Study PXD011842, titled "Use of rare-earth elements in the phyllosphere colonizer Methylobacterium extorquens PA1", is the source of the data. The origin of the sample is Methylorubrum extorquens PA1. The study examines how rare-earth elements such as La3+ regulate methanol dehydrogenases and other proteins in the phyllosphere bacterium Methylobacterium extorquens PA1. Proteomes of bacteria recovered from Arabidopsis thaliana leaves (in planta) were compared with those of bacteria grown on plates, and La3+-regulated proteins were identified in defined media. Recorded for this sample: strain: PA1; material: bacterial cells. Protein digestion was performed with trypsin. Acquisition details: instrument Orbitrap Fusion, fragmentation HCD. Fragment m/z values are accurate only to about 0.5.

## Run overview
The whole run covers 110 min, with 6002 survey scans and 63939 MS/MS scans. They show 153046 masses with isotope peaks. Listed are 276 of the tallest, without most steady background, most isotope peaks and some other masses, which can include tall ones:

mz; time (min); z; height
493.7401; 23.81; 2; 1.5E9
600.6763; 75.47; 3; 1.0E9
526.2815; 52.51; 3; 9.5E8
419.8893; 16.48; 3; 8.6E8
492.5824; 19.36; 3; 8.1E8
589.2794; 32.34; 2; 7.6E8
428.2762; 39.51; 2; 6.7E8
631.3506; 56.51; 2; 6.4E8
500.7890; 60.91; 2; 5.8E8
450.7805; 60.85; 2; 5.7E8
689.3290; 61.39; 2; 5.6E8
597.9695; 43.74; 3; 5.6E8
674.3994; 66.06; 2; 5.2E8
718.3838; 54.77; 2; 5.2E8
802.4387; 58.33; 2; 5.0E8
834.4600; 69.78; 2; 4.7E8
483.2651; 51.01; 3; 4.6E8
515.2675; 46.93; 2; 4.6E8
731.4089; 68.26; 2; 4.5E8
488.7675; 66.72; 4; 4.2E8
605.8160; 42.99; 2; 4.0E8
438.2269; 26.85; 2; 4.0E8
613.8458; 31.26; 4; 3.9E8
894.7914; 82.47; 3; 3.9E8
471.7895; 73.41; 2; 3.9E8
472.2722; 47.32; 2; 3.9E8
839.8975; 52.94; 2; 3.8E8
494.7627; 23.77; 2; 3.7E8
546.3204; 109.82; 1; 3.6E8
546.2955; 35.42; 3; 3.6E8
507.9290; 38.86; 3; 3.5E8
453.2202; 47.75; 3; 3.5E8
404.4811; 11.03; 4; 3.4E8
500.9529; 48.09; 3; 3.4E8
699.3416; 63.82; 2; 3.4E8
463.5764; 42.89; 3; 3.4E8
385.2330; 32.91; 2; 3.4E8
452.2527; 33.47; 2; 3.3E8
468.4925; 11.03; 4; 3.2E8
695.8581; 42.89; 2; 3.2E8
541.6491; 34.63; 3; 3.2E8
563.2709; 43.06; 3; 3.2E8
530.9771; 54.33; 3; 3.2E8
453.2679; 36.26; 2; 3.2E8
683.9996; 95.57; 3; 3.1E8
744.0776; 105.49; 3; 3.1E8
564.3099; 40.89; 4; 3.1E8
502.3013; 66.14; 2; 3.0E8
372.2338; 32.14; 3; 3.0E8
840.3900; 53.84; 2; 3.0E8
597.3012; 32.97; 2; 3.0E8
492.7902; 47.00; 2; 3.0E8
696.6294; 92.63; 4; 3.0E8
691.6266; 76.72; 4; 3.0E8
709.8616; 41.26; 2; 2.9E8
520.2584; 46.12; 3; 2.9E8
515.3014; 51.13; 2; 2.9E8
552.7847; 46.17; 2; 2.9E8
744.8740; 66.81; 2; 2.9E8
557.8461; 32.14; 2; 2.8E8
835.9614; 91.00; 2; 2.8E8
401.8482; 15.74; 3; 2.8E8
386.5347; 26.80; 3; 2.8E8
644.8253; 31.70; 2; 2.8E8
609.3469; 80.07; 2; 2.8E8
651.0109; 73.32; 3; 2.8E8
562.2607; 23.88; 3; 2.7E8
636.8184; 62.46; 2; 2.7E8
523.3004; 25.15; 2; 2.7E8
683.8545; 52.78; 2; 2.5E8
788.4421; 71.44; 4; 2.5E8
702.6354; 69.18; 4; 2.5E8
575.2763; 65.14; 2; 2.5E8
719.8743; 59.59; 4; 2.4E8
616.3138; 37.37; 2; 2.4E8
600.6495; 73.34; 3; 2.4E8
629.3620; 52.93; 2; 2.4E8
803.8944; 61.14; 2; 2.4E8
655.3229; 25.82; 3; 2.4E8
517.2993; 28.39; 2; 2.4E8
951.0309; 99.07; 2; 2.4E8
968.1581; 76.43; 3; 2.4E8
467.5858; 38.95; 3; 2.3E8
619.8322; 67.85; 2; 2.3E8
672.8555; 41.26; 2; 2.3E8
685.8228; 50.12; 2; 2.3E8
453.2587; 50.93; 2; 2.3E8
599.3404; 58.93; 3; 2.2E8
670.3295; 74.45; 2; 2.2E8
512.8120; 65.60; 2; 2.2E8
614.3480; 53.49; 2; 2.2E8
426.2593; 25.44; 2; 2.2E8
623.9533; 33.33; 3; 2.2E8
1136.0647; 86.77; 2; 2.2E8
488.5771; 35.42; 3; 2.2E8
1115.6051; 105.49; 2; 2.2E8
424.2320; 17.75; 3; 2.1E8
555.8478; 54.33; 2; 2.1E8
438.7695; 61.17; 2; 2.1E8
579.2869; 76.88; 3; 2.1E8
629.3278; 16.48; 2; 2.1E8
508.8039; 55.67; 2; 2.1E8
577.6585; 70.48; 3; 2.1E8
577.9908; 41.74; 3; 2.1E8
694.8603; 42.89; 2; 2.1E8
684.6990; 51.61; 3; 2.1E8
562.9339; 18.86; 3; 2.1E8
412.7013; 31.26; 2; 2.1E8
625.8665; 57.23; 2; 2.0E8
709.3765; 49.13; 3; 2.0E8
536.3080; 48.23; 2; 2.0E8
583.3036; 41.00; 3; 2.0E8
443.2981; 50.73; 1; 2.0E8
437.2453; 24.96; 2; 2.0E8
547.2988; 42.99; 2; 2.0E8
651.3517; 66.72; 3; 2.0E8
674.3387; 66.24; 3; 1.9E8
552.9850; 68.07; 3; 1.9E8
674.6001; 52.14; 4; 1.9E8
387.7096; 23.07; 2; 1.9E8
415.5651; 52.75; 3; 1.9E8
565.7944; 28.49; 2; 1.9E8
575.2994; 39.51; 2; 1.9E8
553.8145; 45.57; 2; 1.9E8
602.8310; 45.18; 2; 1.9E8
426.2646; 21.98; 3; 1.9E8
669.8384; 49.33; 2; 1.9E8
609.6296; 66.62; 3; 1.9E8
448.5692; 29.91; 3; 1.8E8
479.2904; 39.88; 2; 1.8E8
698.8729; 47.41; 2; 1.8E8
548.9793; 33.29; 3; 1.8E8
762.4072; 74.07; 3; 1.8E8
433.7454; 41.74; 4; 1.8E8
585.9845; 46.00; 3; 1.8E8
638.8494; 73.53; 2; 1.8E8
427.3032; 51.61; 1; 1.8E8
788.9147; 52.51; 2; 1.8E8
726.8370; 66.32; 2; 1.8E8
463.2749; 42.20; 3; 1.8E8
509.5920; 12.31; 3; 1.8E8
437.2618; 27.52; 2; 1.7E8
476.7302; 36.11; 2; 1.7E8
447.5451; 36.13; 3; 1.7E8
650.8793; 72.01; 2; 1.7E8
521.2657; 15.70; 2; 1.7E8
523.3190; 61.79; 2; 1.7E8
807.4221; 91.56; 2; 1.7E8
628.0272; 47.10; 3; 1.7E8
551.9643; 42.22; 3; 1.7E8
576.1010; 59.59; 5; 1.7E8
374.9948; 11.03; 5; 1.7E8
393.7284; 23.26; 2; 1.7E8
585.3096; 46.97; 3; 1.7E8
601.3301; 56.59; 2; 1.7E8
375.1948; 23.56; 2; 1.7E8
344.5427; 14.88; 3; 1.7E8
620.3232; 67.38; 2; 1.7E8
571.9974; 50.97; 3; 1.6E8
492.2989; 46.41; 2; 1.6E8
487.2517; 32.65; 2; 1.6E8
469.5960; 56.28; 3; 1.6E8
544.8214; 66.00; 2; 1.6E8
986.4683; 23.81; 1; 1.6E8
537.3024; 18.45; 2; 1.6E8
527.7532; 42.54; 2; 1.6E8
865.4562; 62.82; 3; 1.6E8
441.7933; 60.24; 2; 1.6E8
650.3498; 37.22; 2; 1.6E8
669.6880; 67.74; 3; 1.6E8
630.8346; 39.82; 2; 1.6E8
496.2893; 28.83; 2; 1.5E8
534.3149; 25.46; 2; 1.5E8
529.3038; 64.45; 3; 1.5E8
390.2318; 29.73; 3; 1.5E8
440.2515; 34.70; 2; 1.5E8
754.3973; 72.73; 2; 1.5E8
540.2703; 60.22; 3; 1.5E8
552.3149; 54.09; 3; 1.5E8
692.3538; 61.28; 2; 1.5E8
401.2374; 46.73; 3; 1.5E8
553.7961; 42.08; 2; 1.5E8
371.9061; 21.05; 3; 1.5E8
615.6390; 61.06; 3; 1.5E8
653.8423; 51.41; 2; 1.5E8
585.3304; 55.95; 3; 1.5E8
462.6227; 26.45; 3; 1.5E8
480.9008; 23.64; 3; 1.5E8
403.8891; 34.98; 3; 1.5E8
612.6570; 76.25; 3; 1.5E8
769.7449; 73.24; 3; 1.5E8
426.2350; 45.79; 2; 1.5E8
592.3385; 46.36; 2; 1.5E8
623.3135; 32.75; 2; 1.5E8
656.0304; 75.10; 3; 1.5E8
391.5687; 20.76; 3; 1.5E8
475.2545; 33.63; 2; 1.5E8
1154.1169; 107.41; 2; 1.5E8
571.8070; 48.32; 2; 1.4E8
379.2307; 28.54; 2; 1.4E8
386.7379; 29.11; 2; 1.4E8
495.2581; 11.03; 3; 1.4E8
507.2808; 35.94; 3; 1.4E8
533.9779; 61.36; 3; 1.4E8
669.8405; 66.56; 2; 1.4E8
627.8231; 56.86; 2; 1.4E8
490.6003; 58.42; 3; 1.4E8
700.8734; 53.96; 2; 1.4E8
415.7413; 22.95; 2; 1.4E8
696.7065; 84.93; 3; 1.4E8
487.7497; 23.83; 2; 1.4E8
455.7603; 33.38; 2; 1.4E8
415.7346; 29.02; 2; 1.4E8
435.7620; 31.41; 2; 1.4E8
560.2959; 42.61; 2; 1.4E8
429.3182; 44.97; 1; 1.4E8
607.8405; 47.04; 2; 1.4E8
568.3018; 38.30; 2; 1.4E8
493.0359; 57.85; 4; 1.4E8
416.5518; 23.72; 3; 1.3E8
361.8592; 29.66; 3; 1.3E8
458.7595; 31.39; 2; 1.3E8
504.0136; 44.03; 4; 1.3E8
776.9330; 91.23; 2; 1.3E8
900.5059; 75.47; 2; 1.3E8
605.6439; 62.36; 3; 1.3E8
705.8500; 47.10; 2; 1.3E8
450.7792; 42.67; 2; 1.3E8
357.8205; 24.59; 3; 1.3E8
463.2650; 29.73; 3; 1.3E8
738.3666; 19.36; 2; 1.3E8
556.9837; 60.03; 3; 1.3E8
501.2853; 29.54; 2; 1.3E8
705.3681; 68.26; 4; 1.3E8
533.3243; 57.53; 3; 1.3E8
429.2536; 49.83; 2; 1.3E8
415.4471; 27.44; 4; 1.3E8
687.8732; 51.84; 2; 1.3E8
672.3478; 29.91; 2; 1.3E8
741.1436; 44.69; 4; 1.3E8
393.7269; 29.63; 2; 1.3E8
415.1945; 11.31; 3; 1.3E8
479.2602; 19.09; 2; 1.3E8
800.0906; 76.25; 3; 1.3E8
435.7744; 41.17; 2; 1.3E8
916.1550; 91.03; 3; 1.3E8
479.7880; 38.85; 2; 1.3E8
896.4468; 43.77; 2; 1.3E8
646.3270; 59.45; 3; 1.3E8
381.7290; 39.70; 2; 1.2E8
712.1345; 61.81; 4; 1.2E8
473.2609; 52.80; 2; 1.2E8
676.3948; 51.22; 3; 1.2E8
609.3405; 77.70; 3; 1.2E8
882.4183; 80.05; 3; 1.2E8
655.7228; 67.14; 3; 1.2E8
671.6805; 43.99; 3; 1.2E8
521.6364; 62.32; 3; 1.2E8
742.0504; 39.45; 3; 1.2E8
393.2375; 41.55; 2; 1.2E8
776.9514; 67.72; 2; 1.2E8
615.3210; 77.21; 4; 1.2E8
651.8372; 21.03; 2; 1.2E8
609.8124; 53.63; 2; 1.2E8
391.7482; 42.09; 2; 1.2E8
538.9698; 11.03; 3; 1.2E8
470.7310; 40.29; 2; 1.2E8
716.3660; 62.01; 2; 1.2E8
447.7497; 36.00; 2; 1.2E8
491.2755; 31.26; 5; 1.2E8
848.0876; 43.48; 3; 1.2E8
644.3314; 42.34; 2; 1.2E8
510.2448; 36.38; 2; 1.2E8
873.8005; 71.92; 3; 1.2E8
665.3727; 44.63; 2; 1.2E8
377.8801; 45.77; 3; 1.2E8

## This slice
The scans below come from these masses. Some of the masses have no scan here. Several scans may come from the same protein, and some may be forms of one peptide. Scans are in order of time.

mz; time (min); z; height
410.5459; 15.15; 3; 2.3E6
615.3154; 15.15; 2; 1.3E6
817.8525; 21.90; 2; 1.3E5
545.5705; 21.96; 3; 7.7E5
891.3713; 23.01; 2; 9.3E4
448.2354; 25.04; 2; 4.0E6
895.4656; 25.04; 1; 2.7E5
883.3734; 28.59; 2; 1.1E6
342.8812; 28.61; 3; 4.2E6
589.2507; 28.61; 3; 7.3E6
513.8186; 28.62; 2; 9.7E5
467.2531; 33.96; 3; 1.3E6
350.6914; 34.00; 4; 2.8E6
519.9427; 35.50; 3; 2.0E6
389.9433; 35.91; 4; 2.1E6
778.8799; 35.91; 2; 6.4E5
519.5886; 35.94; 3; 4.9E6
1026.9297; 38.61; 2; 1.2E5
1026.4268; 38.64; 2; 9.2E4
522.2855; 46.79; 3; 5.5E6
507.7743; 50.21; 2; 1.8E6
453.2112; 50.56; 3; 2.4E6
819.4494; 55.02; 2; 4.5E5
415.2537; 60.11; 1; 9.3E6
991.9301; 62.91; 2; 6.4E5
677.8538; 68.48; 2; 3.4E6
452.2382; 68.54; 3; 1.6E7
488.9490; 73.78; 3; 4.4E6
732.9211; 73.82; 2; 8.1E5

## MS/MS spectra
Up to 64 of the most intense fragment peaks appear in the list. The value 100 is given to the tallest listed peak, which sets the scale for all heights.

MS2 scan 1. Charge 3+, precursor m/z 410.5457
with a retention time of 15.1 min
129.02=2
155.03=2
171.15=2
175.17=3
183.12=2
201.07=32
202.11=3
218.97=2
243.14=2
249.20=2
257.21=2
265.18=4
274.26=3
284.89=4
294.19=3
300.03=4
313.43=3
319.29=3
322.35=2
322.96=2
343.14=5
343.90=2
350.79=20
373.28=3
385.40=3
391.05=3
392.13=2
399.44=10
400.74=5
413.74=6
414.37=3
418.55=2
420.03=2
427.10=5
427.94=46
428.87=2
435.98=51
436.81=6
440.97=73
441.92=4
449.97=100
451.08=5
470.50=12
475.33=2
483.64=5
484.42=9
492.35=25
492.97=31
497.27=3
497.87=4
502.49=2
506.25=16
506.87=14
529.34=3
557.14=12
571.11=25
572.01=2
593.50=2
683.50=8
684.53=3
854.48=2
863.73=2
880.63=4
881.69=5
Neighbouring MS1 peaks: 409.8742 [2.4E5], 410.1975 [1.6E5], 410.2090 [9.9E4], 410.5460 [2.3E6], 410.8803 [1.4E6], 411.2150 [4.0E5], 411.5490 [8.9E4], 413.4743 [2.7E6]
Marked peaks:
218.97: y2
529.34: b4
322.35: b6^2
350.79: b7^2
399.44: b8^2
449.97: b9^2
506.25: b10^2
571.11: b11^2
440.97: b9-H2O^2
201.07: b3^2 or y2-H2O
Possible peptides:
1) RRSEGGGPTIEA [high, 99%]

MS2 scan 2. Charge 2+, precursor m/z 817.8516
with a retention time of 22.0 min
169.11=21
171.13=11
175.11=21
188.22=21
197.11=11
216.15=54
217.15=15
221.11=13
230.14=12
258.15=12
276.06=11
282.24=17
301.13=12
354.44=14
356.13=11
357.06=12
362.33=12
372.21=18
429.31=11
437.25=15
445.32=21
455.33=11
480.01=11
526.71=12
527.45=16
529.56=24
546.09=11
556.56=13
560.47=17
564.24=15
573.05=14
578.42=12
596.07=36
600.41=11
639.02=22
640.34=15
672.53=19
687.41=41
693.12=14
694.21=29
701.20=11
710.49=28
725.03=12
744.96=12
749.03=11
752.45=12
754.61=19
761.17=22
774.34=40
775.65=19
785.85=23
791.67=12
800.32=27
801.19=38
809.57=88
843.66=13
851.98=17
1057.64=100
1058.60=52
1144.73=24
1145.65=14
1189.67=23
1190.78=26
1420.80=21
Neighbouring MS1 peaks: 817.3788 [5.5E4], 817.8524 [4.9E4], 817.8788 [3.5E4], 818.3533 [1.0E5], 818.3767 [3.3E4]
Marked peaks:
175.11: y1
527.45: y5
687.41: y6
774.34: y7
1057.64: y9
529.56: y9^2
1144.73: y10
573.05: y10^2
710.49: y13^2
761.17: y14^2
216.15: b2
578.42: b6
372.21: b4-H2O
188.22: a2
362.33: a4
1058.60: y9 iso1
1145.65: y10 iso1
Possible peptides:
1) NTSSTSPWSC(cam)GASHR [high, 99%]

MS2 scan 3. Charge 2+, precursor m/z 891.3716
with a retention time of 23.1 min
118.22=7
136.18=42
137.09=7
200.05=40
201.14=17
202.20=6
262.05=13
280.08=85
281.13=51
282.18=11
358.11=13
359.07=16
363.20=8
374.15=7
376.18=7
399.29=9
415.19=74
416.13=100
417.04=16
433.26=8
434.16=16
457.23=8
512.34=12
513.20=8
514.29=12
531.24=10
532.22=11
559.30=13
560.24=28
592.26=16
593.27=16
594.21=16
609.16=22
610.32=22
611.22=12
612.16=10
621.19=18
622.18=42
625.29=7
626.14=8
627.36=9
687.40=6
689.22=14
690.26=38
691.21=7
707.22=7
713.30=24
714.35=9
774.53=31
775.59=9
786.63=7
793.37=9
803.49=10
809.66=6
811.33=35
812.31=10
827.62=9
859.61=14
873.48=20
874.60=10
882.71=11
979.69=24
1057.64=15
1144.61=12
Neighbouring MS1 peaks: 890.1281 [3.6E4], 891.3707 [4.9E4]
Compared with scan 2, this peptide measures about 147.04 Da heavier. Recurring here: that scan's y6, y7, y9 and y10. Moved by the same mass: scan 2's b2 to 363.20 (b3 here).
Marked peaks:
399.29: y3
687.40: y6
774.53: y7
1057.64: y9
1144.61: y10
262.05: b2
363.20: b3
433.26: b4-NH3
621.19: b6-NH3
707.22: b7-H2O
610.32: a6
882.71: prec-H2O^2
775.59: y7 iso1
Possible peptides:
1) M(ox)NTSSTSPWSC(cam)GASHR [fairly high, 90%]

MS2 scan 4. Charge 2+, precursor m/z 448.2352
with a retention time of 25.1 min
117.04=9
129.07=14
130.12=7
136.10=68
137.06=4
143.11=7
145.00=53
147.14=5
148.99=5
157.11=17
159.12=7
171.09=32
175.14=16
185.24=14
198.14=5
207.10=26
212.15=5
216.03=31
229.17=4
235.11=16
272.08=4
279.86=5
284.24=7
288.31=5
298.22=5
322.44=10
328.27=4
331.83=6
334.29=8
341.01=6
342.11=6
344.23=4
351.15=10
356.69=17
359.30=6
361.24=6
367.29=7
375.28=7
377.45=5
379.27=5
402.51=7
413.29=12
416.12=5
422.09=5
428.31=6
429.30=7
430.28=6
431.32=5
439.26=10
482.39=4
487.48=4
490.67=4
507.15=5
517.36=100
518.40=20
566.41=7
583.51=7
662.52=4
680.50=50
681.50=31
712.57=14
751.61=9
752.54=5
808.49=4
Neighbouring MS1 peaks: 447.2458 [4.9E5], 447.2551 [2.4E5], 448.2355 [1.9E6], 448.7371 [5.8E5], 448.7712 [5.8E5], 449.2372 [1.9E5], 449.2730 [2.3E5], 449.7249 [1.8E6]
Marked peaks:
175.14: y1
288.31: y2
359.30: y3
517.36: y5
680.50: y6
751.61: y7
808.49: y8
145.00: b2
216.03: b3
379.27: b4
157.11: y1-H2O
428.31: y4-H2O
429.30: y4-NH3
198.14: b3-H2O
361.24: b4-H2O
117.04: a2
351.15: a4
439.26: prec-H2O^2
136.10: immonium Y
518.40: y5 iso1
752.54: y7 iso1
Possible peptides:
1) SGAYASALR [high, 99%]

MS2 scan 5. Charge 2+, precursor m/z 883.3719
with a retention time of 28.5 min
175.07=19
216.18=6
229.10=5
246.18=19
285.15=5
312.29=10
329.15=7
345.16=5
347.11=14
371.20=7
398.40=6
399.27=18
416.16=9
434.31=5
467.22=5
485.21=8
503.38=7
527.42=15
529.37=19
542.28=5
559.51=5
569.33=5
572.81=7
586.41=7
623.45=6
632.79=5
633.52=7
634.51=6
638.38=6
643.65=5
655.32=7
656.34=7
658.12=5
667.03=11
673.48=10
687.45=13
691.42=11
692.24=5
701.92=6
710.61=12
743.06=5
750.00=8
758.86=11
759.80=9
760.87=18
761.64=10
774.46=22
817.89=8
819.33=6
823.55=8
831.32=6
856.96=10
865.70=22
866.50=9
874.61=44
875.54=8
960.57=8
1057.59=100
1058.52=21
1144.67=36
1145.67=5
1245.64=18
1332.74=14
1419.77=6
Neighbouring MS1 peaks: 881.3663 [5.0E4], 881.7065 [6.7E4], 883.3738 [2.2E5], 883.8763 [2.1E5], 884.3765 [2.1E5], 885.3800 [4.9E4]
Compared with scan 3, the neutral mass is about 16.00 Da lighter. The peaks in common include scan 3's y3, y6, y7, y9 and y10. Shifted by that mass: scan 3's b2 to 246.18, b3 to 347.11.
Marked peaks:
312.29: y2
399.27: y3
527.42: y5
687.45: y6
774.46: y7
960.57: y8
1057.59: y9
529.37: y9^2
1144.67: y10
572.81: y10^2
1245.64: y11
623.45: y11^2
1332.74: y12
667.03: y12^2
1419.77: y13
710.61: y13^2
760.87: y14^2
817.89: y15^2
246.18: b2
347.11: b3
434.31: b4
229.10: b2-NH3
329.15: b3-H2O
416.16: b4-H2O
503.38: b5-H2O
691.42: b7-H2O
874.61: prec-H2O^2
1058.52: y9 iso1
1145.67: y10 iso1
Possible peptides:
1) MNTSSTSPWSC(cam)GASHR [high, 99%]

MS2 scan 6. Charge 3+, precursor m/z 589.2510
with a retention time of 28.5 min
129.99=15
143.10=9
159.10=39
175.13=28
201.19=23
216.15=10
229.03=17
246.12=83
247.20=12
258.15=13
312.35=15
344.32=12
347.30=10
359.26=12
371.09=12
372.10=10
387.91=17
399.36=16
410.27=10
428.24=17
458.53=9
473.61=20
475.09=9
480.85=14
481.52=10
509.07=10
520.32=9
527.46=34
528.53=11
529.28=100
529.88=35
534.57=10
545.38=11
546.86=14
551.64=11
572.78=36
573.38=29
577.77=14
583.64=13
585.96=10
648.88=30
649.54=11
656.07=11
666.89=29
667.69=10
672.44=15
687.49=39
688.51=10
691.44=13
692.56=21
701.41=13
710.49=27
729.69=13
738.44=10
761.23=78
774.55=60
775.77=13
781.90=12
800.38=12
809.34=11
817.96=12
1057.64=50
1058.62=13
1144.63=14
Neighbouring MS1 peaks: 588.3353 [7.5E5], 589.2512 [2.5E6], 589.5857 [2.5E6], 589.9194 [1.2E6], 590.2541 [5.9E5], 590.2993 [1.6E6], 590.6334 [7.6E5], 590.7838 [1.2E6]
The same neutral mass as scan 5, at another charge and at about the same time. The peaks in common include scan 5's y9, y9^2, y10, y10^2, y12^2, y13^2, y14^2 and y15^2.
Marked peaks:
175.13: y1
312.35: y2
399.36: y3
527.46: y5
687.49: y6
344.32: y6^2
774.55: y7
387.91: y7^2
480.85: y8^2
1057.64: y9
529.28: y9^2
1144.63: y10
572.78: y10^2
666.89: y12^2
710.49: y13^2
761.23: y14^2
817.96: y15^2
246.12: b2
347.30: b3
648.88: b12^2
691.44: b7-H2O
583.64: prec-H2O^3
159.10: immonium W
528.53: y5 iso1
688.51: y6 iso1
1058.62: y9 iso1
Possible peptides:
1) MNTSSTSPWSC(cam)GASHR [high, 99%]

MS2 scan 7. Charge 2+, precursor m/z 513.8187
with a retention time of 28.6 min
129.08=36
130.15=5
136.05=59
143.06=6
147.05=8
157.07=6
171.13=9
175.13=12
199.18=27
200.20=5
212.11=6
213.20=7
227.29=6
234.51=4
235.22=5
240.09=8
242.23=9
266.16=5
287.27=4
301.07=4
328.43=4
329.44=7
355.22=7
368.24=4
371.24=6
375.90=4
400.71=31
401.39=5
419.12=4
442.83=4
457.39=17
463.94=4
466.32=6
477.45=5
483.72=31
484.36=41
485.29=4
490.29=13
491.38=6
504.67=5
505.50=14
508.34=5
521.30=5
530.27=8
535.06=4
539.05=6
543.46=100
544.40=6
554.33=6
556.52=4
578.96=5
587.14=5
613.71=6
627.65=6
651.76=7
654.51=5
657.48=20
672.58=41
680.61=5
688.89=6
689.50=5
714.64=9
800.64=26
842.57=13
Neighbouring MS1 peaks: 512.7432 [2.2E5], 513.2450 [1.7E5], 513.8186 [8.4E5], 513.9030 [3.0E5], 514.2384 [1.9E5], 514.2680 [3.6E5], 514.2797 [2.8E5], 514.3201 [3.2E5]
Marked peaks:
175.13: y1
543.46: y5
672.58: y6
800.64: y7
400.71: y7^2
457.39: y8^2
227.29: b2
355.22: b3
484.36: b4
654.51: y6-H2O
466.32: b4-H2O
199.18: a2
485.29: b4 iso1
544.40: y5 iso1
Possible peptides:
1) LLKEPGLTR [high, 99%]

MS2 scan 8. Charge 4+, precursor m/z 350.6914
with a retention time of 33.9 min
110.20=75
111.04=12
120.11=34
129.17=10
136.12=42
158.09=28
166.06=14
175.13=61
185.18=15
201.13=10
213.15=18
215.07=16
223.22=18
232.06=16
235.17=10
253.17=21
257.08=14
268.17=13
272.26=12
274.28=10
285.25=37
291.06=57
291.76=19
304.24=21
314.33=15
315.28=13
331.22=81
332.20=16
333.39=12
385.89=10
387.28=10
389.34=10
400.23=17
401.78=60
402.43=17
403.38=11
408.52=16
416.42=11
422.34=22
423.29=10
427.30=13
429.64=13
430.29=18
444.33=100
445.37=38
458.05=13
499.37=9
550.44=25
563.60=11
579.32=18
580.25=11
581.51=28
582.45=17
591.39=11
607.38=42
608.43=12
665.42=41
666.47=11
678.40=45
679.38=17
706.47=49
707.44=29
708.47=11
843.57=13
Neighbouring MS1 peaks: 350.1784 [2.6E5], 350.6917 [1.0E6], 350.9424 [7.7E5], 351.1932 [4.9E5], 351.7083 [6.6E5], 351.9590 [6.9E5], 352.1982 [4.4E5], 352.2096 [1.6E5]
Marked peaks:
175.13: y1
232.06: y2
331.22: y3
444.33: y4
581.51: y5
843.57: y7
422.34: y7^2
158.09: y1-NH3
427.30: y4-NH3
201.13: a2
110.20: immonium H
136.12: immonium Y
445.37: y4 iso1
Possible peptides:
1) IDRDGYVHIVGR [fairly high, 90%]

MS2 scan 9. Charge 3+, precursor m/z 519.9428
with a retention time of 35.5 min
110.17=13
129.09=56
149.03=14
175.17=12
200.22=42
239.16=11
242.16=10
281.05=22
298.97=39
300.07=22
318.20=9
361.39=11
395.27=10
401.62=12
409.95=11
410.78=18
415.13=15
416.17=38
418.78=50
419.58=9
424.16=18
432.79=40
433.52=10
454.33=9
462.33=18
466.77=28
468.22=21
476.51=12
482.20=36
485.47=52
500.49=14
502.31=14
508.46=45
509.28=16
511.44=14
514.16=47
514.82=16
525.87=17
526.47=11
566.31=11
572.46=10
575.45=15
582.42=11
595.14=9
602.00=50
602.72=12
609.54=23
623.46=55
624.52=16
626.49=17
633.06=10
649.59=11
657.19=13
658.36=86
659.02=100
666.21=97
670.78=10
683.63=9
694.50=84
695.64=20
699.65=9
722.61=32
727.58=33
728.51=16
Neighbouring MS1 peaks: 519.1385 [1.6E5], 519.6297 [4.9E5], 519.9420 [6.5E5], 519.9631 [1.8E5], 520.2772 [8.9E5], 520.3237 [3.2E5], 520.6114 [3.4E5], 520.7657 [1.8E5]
Marked peaks:
395.27: y3
508.46: y4
623.46: y5
694.50: y6
416.17: y7^2
466.77: y8^2
666.21: y11^2
722.61: y12^2
482.20: y12^3
626.49: b5
727.58: b6
432.79: b7^2
525.87: b9^2
582.42: b10^2
200.22: a2
609.54: y10^2 or b5-NH3
514.16: prec-H2O^3
110.17: immonium H
509.28: y4 iso1
624.52: y5 iso1
695.64: y6 iso1
728.51: b6 iso1
Possible peptides:
1) NLLRETHADLYRG [high, 99%]

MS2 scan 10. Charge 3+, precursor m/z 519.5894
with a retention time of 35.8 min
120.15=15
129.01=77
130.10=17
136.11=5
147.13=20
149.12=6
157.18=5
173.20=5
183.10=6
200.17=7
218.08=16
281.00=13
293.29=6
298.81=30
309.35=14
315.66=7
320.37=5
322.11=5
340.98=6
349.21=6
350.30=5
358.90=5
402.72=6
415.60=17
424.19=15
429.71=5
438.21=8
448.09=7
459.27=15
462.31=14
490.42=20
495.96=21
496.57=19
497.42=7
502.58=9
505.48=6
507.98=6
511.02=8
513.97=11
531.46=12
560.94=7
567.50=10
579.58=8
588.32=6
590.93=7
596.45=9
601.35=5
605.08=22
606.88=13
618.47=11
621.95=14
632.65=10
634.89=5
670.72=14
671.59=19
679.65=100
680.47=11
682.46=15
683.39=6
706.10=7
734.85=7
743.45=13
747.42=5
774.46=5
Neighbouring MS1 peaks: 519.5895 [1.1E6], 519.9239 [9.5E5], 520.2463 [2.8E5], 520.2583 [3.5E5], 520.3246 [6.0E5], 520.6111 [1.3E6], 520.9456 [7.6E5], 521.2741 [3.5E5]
Marked peaks:
147.13: y1
218.08: y2
349.21: y3
567.50: y5
682.46: y6
415.60: y7^2
621.95: y10^2
679.65: y11^2
743.45: y12^2
438.21: b7^2
531.46: b9^2
605.08: b10^2
129.01: y1-H2O
183.10: b2-NH3
513.97: prec-H2O^3
120.15: immonium F
683.39: y6 iso1
Possible peptides:
1) AKDREQFDAFMAK [high, 99%]

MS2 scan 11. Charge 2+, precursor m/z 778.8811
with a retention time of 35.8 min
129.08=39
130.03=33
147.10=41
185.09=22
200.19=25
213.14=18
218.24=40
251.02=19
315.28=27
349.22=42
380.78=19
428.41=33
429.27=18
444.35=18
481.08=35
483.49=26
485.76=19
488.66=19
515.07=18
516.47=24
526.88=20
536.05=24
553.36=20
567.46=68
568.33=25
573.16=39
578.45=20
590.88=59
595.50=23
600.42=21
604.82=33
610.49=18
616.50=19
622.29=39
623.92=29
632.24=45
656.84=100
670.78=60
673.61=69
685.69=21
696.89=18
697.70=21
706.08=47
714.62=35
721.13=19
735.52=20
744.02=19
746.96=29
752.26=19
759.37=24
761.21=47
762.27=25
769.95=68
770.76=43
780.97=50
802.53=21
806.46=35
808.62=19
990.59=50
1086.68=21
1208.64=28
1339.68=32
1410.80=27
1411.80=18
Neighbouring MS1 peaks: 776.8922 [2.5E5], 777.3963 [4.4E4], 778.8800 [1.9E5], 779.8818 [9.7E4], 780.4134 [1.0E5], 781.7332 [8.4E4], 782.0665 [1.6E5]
The same neutral mass as scan 10, at another charge and at about the same time. The peaks in common include scan 10's b10^2, y1, y2, y3, y5 and y10^2.
Marked peaks:
147.10: y1
218.24: y2
349.22: y3
567.46: y5
1086.68: y9
622.29: y10^2
200.19: b2
315.28: b3
600.42: b5
990.59: b8
1208.64: b10
604.82: b10^2
1339.68: b11
1410.80: b12
706.08: b12^2
129.08: y1-H2O
769.95: prec-H2O^2
568.33: y5 iso1
1411.80: b12 iso1
Possible peptides:
1) AKDREQFDAFMAK [high, 99%]

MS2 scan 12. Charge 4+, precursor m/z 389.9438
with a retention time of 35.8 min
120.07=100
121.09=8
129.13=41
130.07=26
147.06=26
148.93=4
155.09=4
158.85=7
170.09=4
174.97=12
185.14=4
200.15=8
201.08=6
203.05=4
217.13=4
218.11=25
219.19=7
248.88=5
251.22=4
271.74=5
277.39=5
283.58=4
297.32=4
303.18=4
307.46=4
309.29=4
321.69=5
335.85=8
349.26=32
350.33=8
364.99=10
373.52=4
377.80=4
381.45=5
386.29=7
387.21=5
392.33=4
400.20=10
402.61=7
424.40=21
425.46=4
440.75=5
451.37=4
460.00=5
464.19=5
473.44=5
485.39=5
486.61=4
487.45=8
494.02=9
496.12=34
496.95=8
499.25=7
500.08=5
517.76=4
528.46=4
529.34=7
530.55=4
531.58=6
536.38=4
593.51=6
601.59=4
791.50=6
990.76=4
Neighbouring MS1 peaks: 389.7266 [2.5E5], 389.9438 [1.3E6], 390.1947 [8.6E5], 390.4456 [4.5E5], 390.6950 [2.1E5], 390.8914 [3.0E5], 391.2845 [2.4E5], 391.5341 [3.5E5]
Same neutral mass as scan 10, at another charge and at about the same time. Recurring here: that scan's y1, y2 and y3.
Marked peaks:
147.06: y1
218.11: y2
349.26: y3
174.97: y3^2
364.99: b6^2
129.13: y1-H2O
120.07: immonium F
350.33: y3 iso1
Possible peptides:
1) AKDREQFDAFMAK [high, 99%]

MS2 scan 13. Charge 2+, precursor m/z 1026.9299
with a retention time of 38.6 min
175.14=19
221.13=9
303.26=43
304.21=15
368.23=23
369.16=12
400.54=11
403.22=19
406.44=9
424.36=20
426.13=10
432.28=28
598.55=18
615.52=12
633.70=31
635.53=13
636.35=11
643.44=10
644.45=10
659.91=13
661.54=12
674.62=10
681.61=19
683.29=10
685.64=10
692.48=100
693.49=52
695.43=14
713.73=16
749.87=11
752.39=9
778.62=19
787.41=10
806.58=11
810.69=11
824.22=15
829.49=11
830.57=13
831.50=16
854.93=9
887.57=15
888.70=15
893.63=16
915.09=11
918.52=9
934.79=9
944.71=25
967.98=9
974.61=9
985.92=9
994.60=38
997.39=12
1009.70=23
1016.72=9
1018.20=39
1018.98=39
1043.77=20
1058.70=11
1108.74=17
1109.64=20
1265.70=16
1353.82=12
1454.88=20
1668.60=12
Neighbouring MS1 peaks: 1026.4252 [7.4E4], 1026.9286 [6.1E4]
Marked peaks:
175.14: y1
303.26: y3
432.28: y4
692.48: y6
806.58: y7
893.63: y8
994.60: y9
1108.74: y10
1353.82: y12
1454.88: y13
221.13: b2
368.23: b3
598.55: b5
1058.70: b9
693.49: y6 iso1
Possible peptides:
1) YGM(ox)TETNMNTSNPYEGAR isolated at M+1 [high, 98%]

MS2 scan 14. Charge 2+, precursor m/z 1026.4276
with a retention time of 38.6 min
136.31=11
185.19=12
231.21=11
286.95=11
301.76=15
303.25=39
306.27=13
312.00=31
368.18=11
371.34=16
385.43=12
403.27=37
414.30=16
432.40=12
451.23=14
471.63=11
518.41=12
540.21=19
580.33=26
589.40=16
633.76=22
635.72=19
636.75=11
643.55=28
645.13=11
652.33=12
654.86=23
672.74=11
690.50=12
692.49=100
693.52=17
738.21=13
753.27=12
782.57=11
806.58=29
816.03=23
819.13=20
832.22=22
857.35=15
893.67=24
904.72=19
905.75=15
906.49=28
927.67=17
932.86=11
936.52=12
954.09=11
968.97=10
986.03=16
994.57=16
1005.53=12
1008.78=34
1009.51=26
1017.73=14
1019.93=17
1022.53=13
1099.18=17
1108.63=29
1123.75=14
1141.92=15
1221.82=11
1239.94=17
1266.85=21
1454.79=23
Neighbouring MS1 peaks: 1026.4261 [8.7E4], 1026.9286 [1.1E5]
Marked peaks:
303.25: y3
432.40: y4
692.49: y6
806.58: y7
893.67: y8
994.57: y9
1108.63: y10
1454.79: y13
368.18: b3
414.30: y4-H2O
451.23: b4-H2O
580.33: b5-H2O
1017.73: prec-H2O^2
693.52: y6 iso1
Possible peptides:
1) YGM(ox)TETNMNTSNPYEGAR [high, 99%]

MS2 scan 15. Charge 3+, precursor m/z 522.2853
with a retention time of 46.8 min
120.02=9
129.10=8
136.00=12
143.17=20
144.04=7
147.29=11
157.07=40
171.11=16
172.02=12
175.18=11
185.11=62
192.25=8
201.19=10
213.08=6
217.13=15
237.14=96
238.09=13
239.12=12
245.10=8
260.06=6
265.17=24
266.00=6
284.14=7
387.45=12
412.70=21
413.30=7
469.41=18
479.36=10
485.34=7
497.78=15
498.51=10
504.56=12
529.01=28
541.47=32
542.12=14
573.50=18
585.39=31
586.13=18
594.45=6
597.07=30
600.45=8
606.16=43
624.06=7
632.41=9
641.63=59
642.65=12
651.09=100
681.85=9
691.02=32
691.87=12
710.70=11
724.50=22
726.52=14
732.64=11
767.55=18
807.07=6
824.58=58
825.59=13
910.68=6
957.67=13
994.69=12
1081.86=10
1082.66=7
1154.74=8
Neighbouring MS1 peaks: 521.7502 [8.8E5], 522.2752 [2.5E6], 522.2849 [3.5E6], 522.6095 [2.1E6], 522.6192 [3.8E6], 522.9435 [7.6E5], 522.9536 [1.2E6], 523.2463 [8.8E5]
Marked peaks:
175.18: y1
387.45: y3
573.50: y5
710.70: y6
767.55: y7
824.58: y8
412.70: y8^2
469.41: y9^2
994.69: y10
497.78: y10^2
1081.86: y11
541.47: y11^2
606.16: y12^2
641.63: y13^2
691.02: y14^2
726.52: y15^2
185.11: b2
284.14: b3
485.34: y4-NH3
597.07: y12-H2O^2
600.45: a7
157.07: a2 or y1-H2O
825.59: y8 iso1
1082.66: y11 iso1
Possible peptides:
1) IAVAESGIGGHADVLR [high, 99%]

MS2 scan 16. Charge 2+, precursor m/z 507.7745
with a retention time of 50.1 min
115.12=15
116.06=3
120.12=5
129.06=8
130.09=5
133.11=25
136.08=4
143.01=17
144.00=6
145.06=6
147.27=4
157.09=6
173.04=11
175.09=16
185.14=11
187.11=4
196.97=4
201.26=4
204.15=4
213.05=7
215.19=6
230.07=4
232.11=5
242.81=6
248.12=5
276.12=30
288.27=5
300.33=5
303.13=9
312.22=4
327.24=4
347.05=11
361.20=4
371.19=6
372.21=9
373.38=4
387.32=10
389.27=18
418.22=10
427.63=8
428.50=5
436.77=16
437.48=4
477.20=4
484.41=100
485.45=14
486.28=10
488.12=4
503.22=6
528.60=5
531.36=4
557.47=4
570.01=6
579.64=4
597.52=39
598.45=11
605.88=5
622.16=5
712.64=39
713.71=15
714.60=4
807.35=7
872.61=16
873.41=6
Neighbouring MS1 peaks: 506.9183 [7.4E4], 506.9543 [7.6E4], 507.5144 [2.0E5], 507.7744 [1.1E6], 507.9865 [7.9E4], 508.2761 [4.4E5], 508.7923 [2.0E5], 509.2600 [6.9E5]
Marked peaks:
175.09: y1
288.27: y2
387.32: y3
484.41: y4
597.52: y5
712.64: y6
872.61: y7
436.77: y7^2
143.01: b2
303.13: b3
418.22: b4
531.36: b5
157.09: y1-H2O
115.12: a2
485.45: y4 iso1
598.45: y5 iso1
713.71: y6 iso1
873.41: y7 iso1
Possible peptides:
1) AAC(cam)DLPVLR [high, 99%]

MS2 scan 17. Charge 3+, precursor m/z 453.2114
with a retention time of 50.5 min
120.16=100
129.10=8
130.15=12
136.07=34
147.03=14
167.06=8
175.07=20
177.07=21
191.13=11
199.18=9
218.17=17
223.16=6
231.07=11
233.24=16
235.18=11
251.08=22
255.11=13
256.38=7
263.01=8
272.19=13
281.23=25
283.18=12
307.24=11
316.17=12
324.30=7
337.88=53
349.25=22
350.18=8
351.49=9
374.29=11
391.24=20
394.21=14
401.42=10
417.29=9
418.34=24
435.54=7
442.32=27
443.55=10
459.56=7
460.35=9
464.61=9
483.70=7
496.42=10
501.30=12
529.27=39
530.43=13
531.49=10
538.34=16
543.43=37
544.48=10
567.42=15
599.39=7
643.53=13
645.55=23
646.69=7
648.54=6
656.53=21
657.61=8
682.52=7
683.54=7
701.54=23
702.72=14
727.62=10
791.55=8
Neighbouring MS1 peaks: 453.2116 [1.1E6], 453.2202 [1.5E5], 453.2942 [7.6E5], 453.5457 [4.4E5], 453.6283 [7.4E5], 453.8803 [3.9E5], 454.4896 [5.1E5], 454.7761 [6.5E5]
Compared with scan 12, the neutral mass is about 199.13 Da lighter. The peaks in common include that scan's y1, y2 and y3.
Marked peaks:
147.03: y1
218.17: y2
349.25: y3
567.42: y5
543.43: y9^2
272.19: b2
529.27: b4
791.55: b6
129.10: y1-H2O
130.15: y1-NH3
255.11: b2-NH3
501.30: a4
496.42: y4 or b8-H2O^2
120.16: immonium F
530.43: b4 iso1
Possible peptides:
1) DREQFDAFMAK [high, 99%]

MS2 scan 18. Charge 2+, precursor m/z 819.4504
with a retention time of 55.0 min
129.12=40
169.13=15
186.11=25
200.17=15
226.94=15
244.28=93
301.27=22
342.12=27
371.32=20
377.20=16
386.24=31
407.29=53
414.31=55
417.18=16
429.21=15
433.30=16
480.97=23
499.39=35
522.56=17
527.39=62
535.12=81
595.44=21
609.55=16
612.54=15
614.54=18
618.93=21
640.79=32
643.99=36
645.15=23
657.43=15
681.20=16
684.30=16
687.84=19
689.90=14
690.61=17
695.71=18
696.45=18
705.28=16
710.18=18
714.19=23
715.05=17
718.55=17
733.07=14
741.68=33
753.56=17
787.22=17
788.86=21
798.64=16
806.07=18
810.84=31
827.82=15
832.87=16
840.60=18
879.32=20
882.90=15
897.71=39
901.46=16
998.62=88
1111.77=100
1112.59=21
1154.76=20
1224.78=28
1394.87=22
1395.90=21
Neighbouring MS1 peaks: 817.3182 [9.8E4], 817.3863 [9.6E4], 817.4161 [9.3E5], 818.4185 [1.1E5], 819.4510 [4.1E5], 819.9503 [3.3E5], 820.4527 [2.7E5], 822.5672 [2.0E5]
Marked peaks:
244.28: y2
407.29: y3
840.60: y7
897.71: y8
998.62: y9
1111.77: y10
1224.78: y11
186.11: b2
301.27: b3
414.31: b4
527.39: b5
741.68: b7
371.32: b7^2
798.64: b8
1394.87: b13
129.12: y1-H2O
169.13: b2-NH3
499.39: a5
612.54: a6
810.84: prec-H2O^2
1112.59: y10 iso1
1395.90: b13 iso1
Possible peptides:
1) GKDLIITGGYNVYPK [high, 99%]

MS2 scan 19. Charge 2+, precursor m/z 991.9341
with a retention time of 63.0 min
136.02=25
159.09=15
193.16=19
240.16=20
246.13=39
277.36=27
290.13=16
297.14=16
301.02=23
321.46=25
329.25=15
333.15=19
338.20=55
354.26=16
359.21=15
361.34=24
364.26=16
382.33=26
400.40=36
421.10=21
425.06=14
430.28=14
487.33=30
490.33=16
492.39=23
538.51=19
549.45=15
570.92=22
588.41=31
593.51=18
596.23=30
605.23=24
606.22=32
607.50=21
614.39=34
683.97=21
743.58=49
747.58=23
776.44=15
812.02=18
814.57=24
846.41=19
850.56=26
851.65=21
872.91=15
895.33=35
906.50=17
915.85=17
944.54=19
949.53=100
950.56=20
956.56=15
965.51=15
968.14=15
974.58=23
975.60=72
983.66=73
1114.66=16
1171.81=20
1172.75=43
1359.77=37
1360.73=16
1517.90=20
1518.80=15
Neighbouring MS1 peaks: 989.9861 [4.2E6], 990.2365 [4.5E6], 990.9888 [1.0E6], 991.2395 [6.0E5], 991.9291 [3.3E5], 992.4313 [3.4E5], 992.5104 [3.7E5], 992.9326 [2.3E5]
Marked peaks:
338.20: y2
743.58: y5
814.57: y6
1114.66: y8
1171.81: y9
1359.77: y11
1517.90: y13
290.13: b3-H2O
606.22: b7-H2O
965.51: b11-H2O
193.16: a2
136.02: immonium Y
159.09: immonium W
1360.73: y11 iso1
1518.80: y13 iso1
Possible peptides:
1) GYSGTSATSGNWAFEEYR [high, 99%]

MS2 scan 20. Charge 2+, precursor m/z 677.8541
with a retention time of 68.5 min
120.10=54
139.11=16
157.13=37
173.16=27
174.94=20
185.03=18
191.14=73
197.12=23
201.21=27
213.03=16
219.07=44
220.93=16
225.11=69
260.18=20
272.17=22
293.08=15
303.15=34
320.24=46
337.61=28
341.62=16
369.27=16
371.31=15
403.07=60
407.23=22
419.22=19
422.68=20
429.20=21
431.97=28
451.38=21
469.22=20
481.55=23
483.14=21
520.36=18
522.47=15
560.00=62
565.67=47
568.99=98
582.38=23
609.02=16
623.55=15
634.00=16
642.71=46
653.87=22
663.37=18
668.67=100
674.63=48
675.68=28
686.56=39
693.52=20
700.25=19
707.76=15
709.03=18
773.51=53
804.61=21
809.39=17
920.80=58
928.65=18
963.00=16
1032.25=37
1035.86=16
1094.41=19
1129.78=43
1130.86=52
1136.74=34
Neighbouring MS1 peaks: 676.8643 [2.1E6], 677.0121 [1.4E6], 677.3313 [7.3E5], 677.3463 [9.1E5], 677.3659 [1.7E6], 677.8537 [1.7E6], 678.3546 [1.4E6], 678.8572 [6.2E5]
Marked peaks:
174.94: y1
303.15: y2
674.63: y5
773.51: y6
920.80: y7
1035.86: y8
1136.74: y9
568.99: y9^2
642.71: y10^2
219.07: b2
320.24: b3
582.38: b5
157.13: y1-H2O
201.21: b2-H2O
663.37: b6-H2O
191.14: a2
407.23: a4
668.67: prec-H2O^2
120.10: immonium F
Possible peptides:
1) AFTDFVEELKR [high, 99%]

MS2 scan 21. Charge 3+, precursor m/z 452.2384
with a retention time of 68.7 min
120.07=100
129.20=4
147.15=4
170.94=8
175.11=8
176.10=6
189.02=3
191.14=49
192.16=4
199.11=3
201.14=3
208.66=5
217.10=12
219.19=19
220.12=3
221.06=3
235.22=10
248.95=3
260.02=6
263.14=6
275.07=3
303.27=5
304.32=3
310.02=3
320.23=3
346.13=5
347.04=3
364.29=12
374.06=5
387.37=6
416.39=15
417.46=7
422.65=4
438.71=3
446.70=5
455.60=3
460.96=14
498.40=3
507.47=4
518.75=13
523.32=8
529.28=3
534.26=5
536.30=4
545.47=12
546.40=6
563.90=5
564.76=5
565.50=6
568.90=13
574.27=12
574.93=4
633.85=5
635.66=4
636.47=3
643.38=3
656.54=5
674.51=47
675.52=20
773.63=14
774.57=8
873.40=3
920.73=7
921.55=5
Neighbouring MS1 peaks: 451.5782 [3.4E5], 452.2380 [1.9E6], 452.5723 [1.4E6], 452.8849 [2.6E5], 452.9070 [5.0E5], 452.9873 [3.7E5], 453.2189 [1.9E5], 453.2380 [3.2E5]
Same neutral mass as scan 20, at another charge and at about the same time. Recurring here: scan 20's b2, b3, y1, y5, y6, y7 and y9^2.
Marked peaks:
175.11: y1
416.39: y3
545.47: y4
674.51: y5
773.63: y6
387.37: y6^2
920.73: y7
460.96: y7^2
518.75: y8^2
568.90: y9^2
219.19: b2
320.23: b3
191.14: a2
120.07: immonium F
546.40: y4 iso1
675.52: y5 iso1
774.57: y6 iso1
Possible peptides:
1) AFTDFVEELKR [high, 99%]

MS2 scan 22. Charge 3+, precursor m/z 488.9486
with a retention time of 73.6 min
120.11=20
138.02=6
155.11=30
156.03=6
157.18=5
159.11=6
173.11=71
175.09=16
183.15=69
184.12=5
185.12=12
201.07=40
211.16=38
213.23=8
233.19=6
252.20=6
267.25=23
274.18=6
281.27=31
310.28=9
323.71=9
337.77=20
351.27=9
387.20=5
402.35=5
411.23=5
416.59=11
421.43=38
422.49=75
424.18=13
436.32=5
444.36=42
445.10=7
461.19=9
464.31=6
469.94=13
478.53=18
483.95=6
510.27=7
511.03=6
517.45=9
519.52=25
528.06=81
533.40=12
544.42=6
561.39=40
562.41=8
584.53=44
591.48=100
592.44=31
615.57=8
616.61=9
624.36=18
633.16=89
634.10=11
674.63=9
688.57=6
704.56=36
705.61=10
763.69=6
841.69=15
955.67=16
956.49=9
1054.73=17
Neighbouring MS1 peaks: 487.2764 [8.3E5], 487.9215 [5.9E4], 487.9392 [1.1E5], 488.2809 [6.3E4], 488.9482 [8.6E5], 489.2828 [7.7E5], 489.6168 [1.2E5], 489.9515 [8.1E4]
Marked peaks:
175.09: y1
274.18: y2
387.20: y3
444.36: y4
591.48: y5
704.56: y6
841.69: y7
421.43: y7^2
281.27: y7^3
955.67: y8
478.53: y8^2
1054.73: y9
528.06: y9^2
584.53: y10^2
633.16: y11^2
422.49: y11^3
201.07: b2
411.23: b4
510.27: b5
624.36: b6
688.57: y12-H2O^2
183.15: b2-H2O
173.11: a2
120.11: immonium F
592.44: y5 iso1
705.61: y6 iso1
956.49: y8 iso1
Possible peptides:
1) AEPIVNHLFGLVR [high, 99%]

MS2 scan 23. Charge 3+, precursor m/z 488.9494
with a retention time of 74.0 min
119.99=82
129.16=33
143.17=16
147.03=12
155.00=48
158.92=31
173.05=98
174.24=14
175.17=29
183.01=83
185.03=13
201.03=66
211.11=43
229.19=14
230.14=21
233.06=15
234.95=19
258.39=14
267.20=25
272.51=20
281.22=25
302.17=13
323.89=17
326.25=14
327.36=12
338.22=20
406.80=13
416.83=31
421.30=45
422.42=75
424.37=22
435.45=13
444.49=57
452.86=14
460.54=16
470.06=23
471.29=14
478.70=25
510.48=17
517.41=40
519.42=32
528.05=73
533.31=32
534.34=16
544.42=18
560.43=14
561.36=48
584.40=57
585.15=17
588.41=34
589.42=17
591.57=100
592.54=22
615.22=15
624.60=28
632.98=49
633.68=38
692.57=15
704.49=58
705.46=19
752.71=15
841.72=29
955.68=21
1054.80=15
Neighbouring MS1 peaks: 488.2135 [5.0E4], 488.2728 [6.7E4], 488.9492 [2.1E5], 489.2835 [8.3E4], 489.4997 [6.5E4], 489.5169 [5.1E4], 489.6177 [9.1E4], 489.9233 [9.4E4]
The same precursor as scan 22 and at about the same time. Recurring here: that scan's y7^2, y8, y8^2, y9, y9^2, y10^2, y11^2 and y11^3.
Marked peaks:
175.17: y1
444.49: y4
591.57: y5
704.49: y6
841.72: y7
421.30: y7^2
955.68: y8
478.70: y8^2
1054.80: y9
528.05: y9^2
584.40: y10^2
632.98: y11^2
422.42: y11^3
201.03: b2
510.48: b5
173.05: a2
624.60: b6 or y11-NH3^2
119.99: immonium F
592.54: y5 iso1
705.46: y6 iso1
Possible peptides:
1) AEPIVNHLFGLVR [high, 99%]

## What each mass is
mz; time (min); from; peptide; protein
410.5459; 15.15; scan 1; RRSEGGGPTIEA; DUF2852 domain-containing protein (A0AAX3WP96)
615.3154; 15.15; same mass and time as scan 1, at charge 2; RRSEGGGPTIEA; DUF2852 domain-containing protein (A0AAX3WP96)
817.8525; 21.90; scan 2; NTSSTSPWSC(cam)GASHR; DUF2852 domain-containing protein (A0AAX3WP96)
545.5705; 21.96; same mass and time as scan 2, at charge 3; NTSSTSPWSC(cam)GASHR; DUF2852 domain-containing protein (A0AAX3WP96)
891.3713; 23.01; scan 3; M(ox)NTSSTSPWSC(cam)GASHR; DUF2852 domain-containing protein (A0AAX3WP96)
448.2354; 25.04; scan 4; SGAYASALR; Malonyl-CoA synthase (A0A1S1NZ96)
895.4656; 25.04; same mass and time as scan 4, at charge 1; SGAYASALR; Malonyl-CoA synthase (A0A1S1NZ96)
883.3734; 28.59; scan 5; MNTSSTSPWSC(cam)GASHR; DUF2852 domain-containing protein (A0AAX3WP96)
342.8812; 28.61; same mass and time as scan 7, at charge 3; LLKEPGLTR; Malonyl-CoA synthase (A0A1S1NZ96)
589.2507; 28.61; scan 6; MNTSSTSPWSC(cam)GASHR; DUF2852 domain-containing protein (A0AAX3WP96)
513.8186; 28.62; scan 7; LLKEPGLTR; Malonyl-CoA synthase (A0A1S1NZ96)
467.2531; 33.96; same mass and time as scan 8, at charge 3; IDRDGYVHIVGR; Malonyl-CoA synthase (A0A1S1NZ96)
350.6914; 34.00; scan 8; IDRDGYVHIVGR; Malonyl-CoA synthase (A0A1S1NZ96)
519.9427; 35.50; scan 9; NLLRETHADLYRG; Malonyl-CoA synthase (A0A1S1NZ96)
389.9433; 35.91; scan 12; AKDREQFDAFMAK; DUF2852 domain-containing protein (A0AAX3WP96)
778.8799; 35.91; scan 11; AKDREQFDAFMAK; DUF2852 domain-containing protein (A0AAX3WP96)
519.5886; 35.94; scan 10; AKDREQFDAFMAK; DUF2852 domain-containing protein (A0AAX3WP96)
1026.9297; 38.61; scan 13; YGM(ox)TETNMNTSNPYEGAR isolated at M+1; Malonyl-CoA synthase (A0A1S1NZ96)
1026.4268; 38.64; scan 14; YGM(ox)TETNMNTSNPYEGAR; Malonyl-CoA synthase (A0A1S1NZ96)
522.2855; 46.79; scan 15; IAVAESGIGGHADVLR; trpC
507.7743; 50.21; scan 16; AAC(cam)DLPVLR; trpC
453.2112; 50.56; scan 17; DREQFDAFMAK; DUF2852 domain-containing protein (A0AAX3WP96)
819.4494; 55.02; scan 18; GKDLIITGGYNVYPK; Malonyl-CoA synthase (A0A1S1NZ96)
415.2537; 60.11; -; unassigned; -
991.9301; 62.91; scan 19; GYSGTSATSGNWAFEEYR; DUF2852 domain-containing protein (A0AAX3WP96)
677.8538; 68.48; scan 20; AFTDFVEELKR; DUF2852 domain-containing protein (A0AAX3WP96)
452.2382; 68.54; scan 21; AFTDFVEELKR; DUF2852 domain-containing protein (A0AAX3WP96)
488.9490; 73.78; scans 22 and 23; AEPIVNHLFGLVR; Malonyl-CoA synthase (A0A1S1NZ96)
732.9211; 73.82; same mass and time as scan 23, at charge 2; AEPIVNHLFGLVR; Malonyl-CoA synthase (A0A1S1NZ96)

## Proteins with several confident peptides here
- Scans 1, 2, 3, 5, 6, 10, 11, 12, 17, 19, 20 and 21: 7 peptides of DUF2852 domain-containing protein (KEC54_15250, A0AAX3WP96, Methylorubrum extorquens). These scans cover residues 1-16, 87-104 and 124-159 of its 159 residues.
- Scans 4, 7, 8, 9, 13, 14, 18, 22 and 23: 7 peptides of Malonyl-CoA synthase (BK022_14825, A0A1S1NZ96, Methylorubrum extorquens). These scans cover residues 2-14, 44-52, 263-271, 307-324, 393-419 and 498-510 of its 510 residues.
- Scans 15 and 16: 2 peptides of Indole-3-glycerol phosphate synthase (trpC, B7KUW0, Methylorubrum extorquens). These scans cover residues 130-138 and 235-250 of its 285 residues.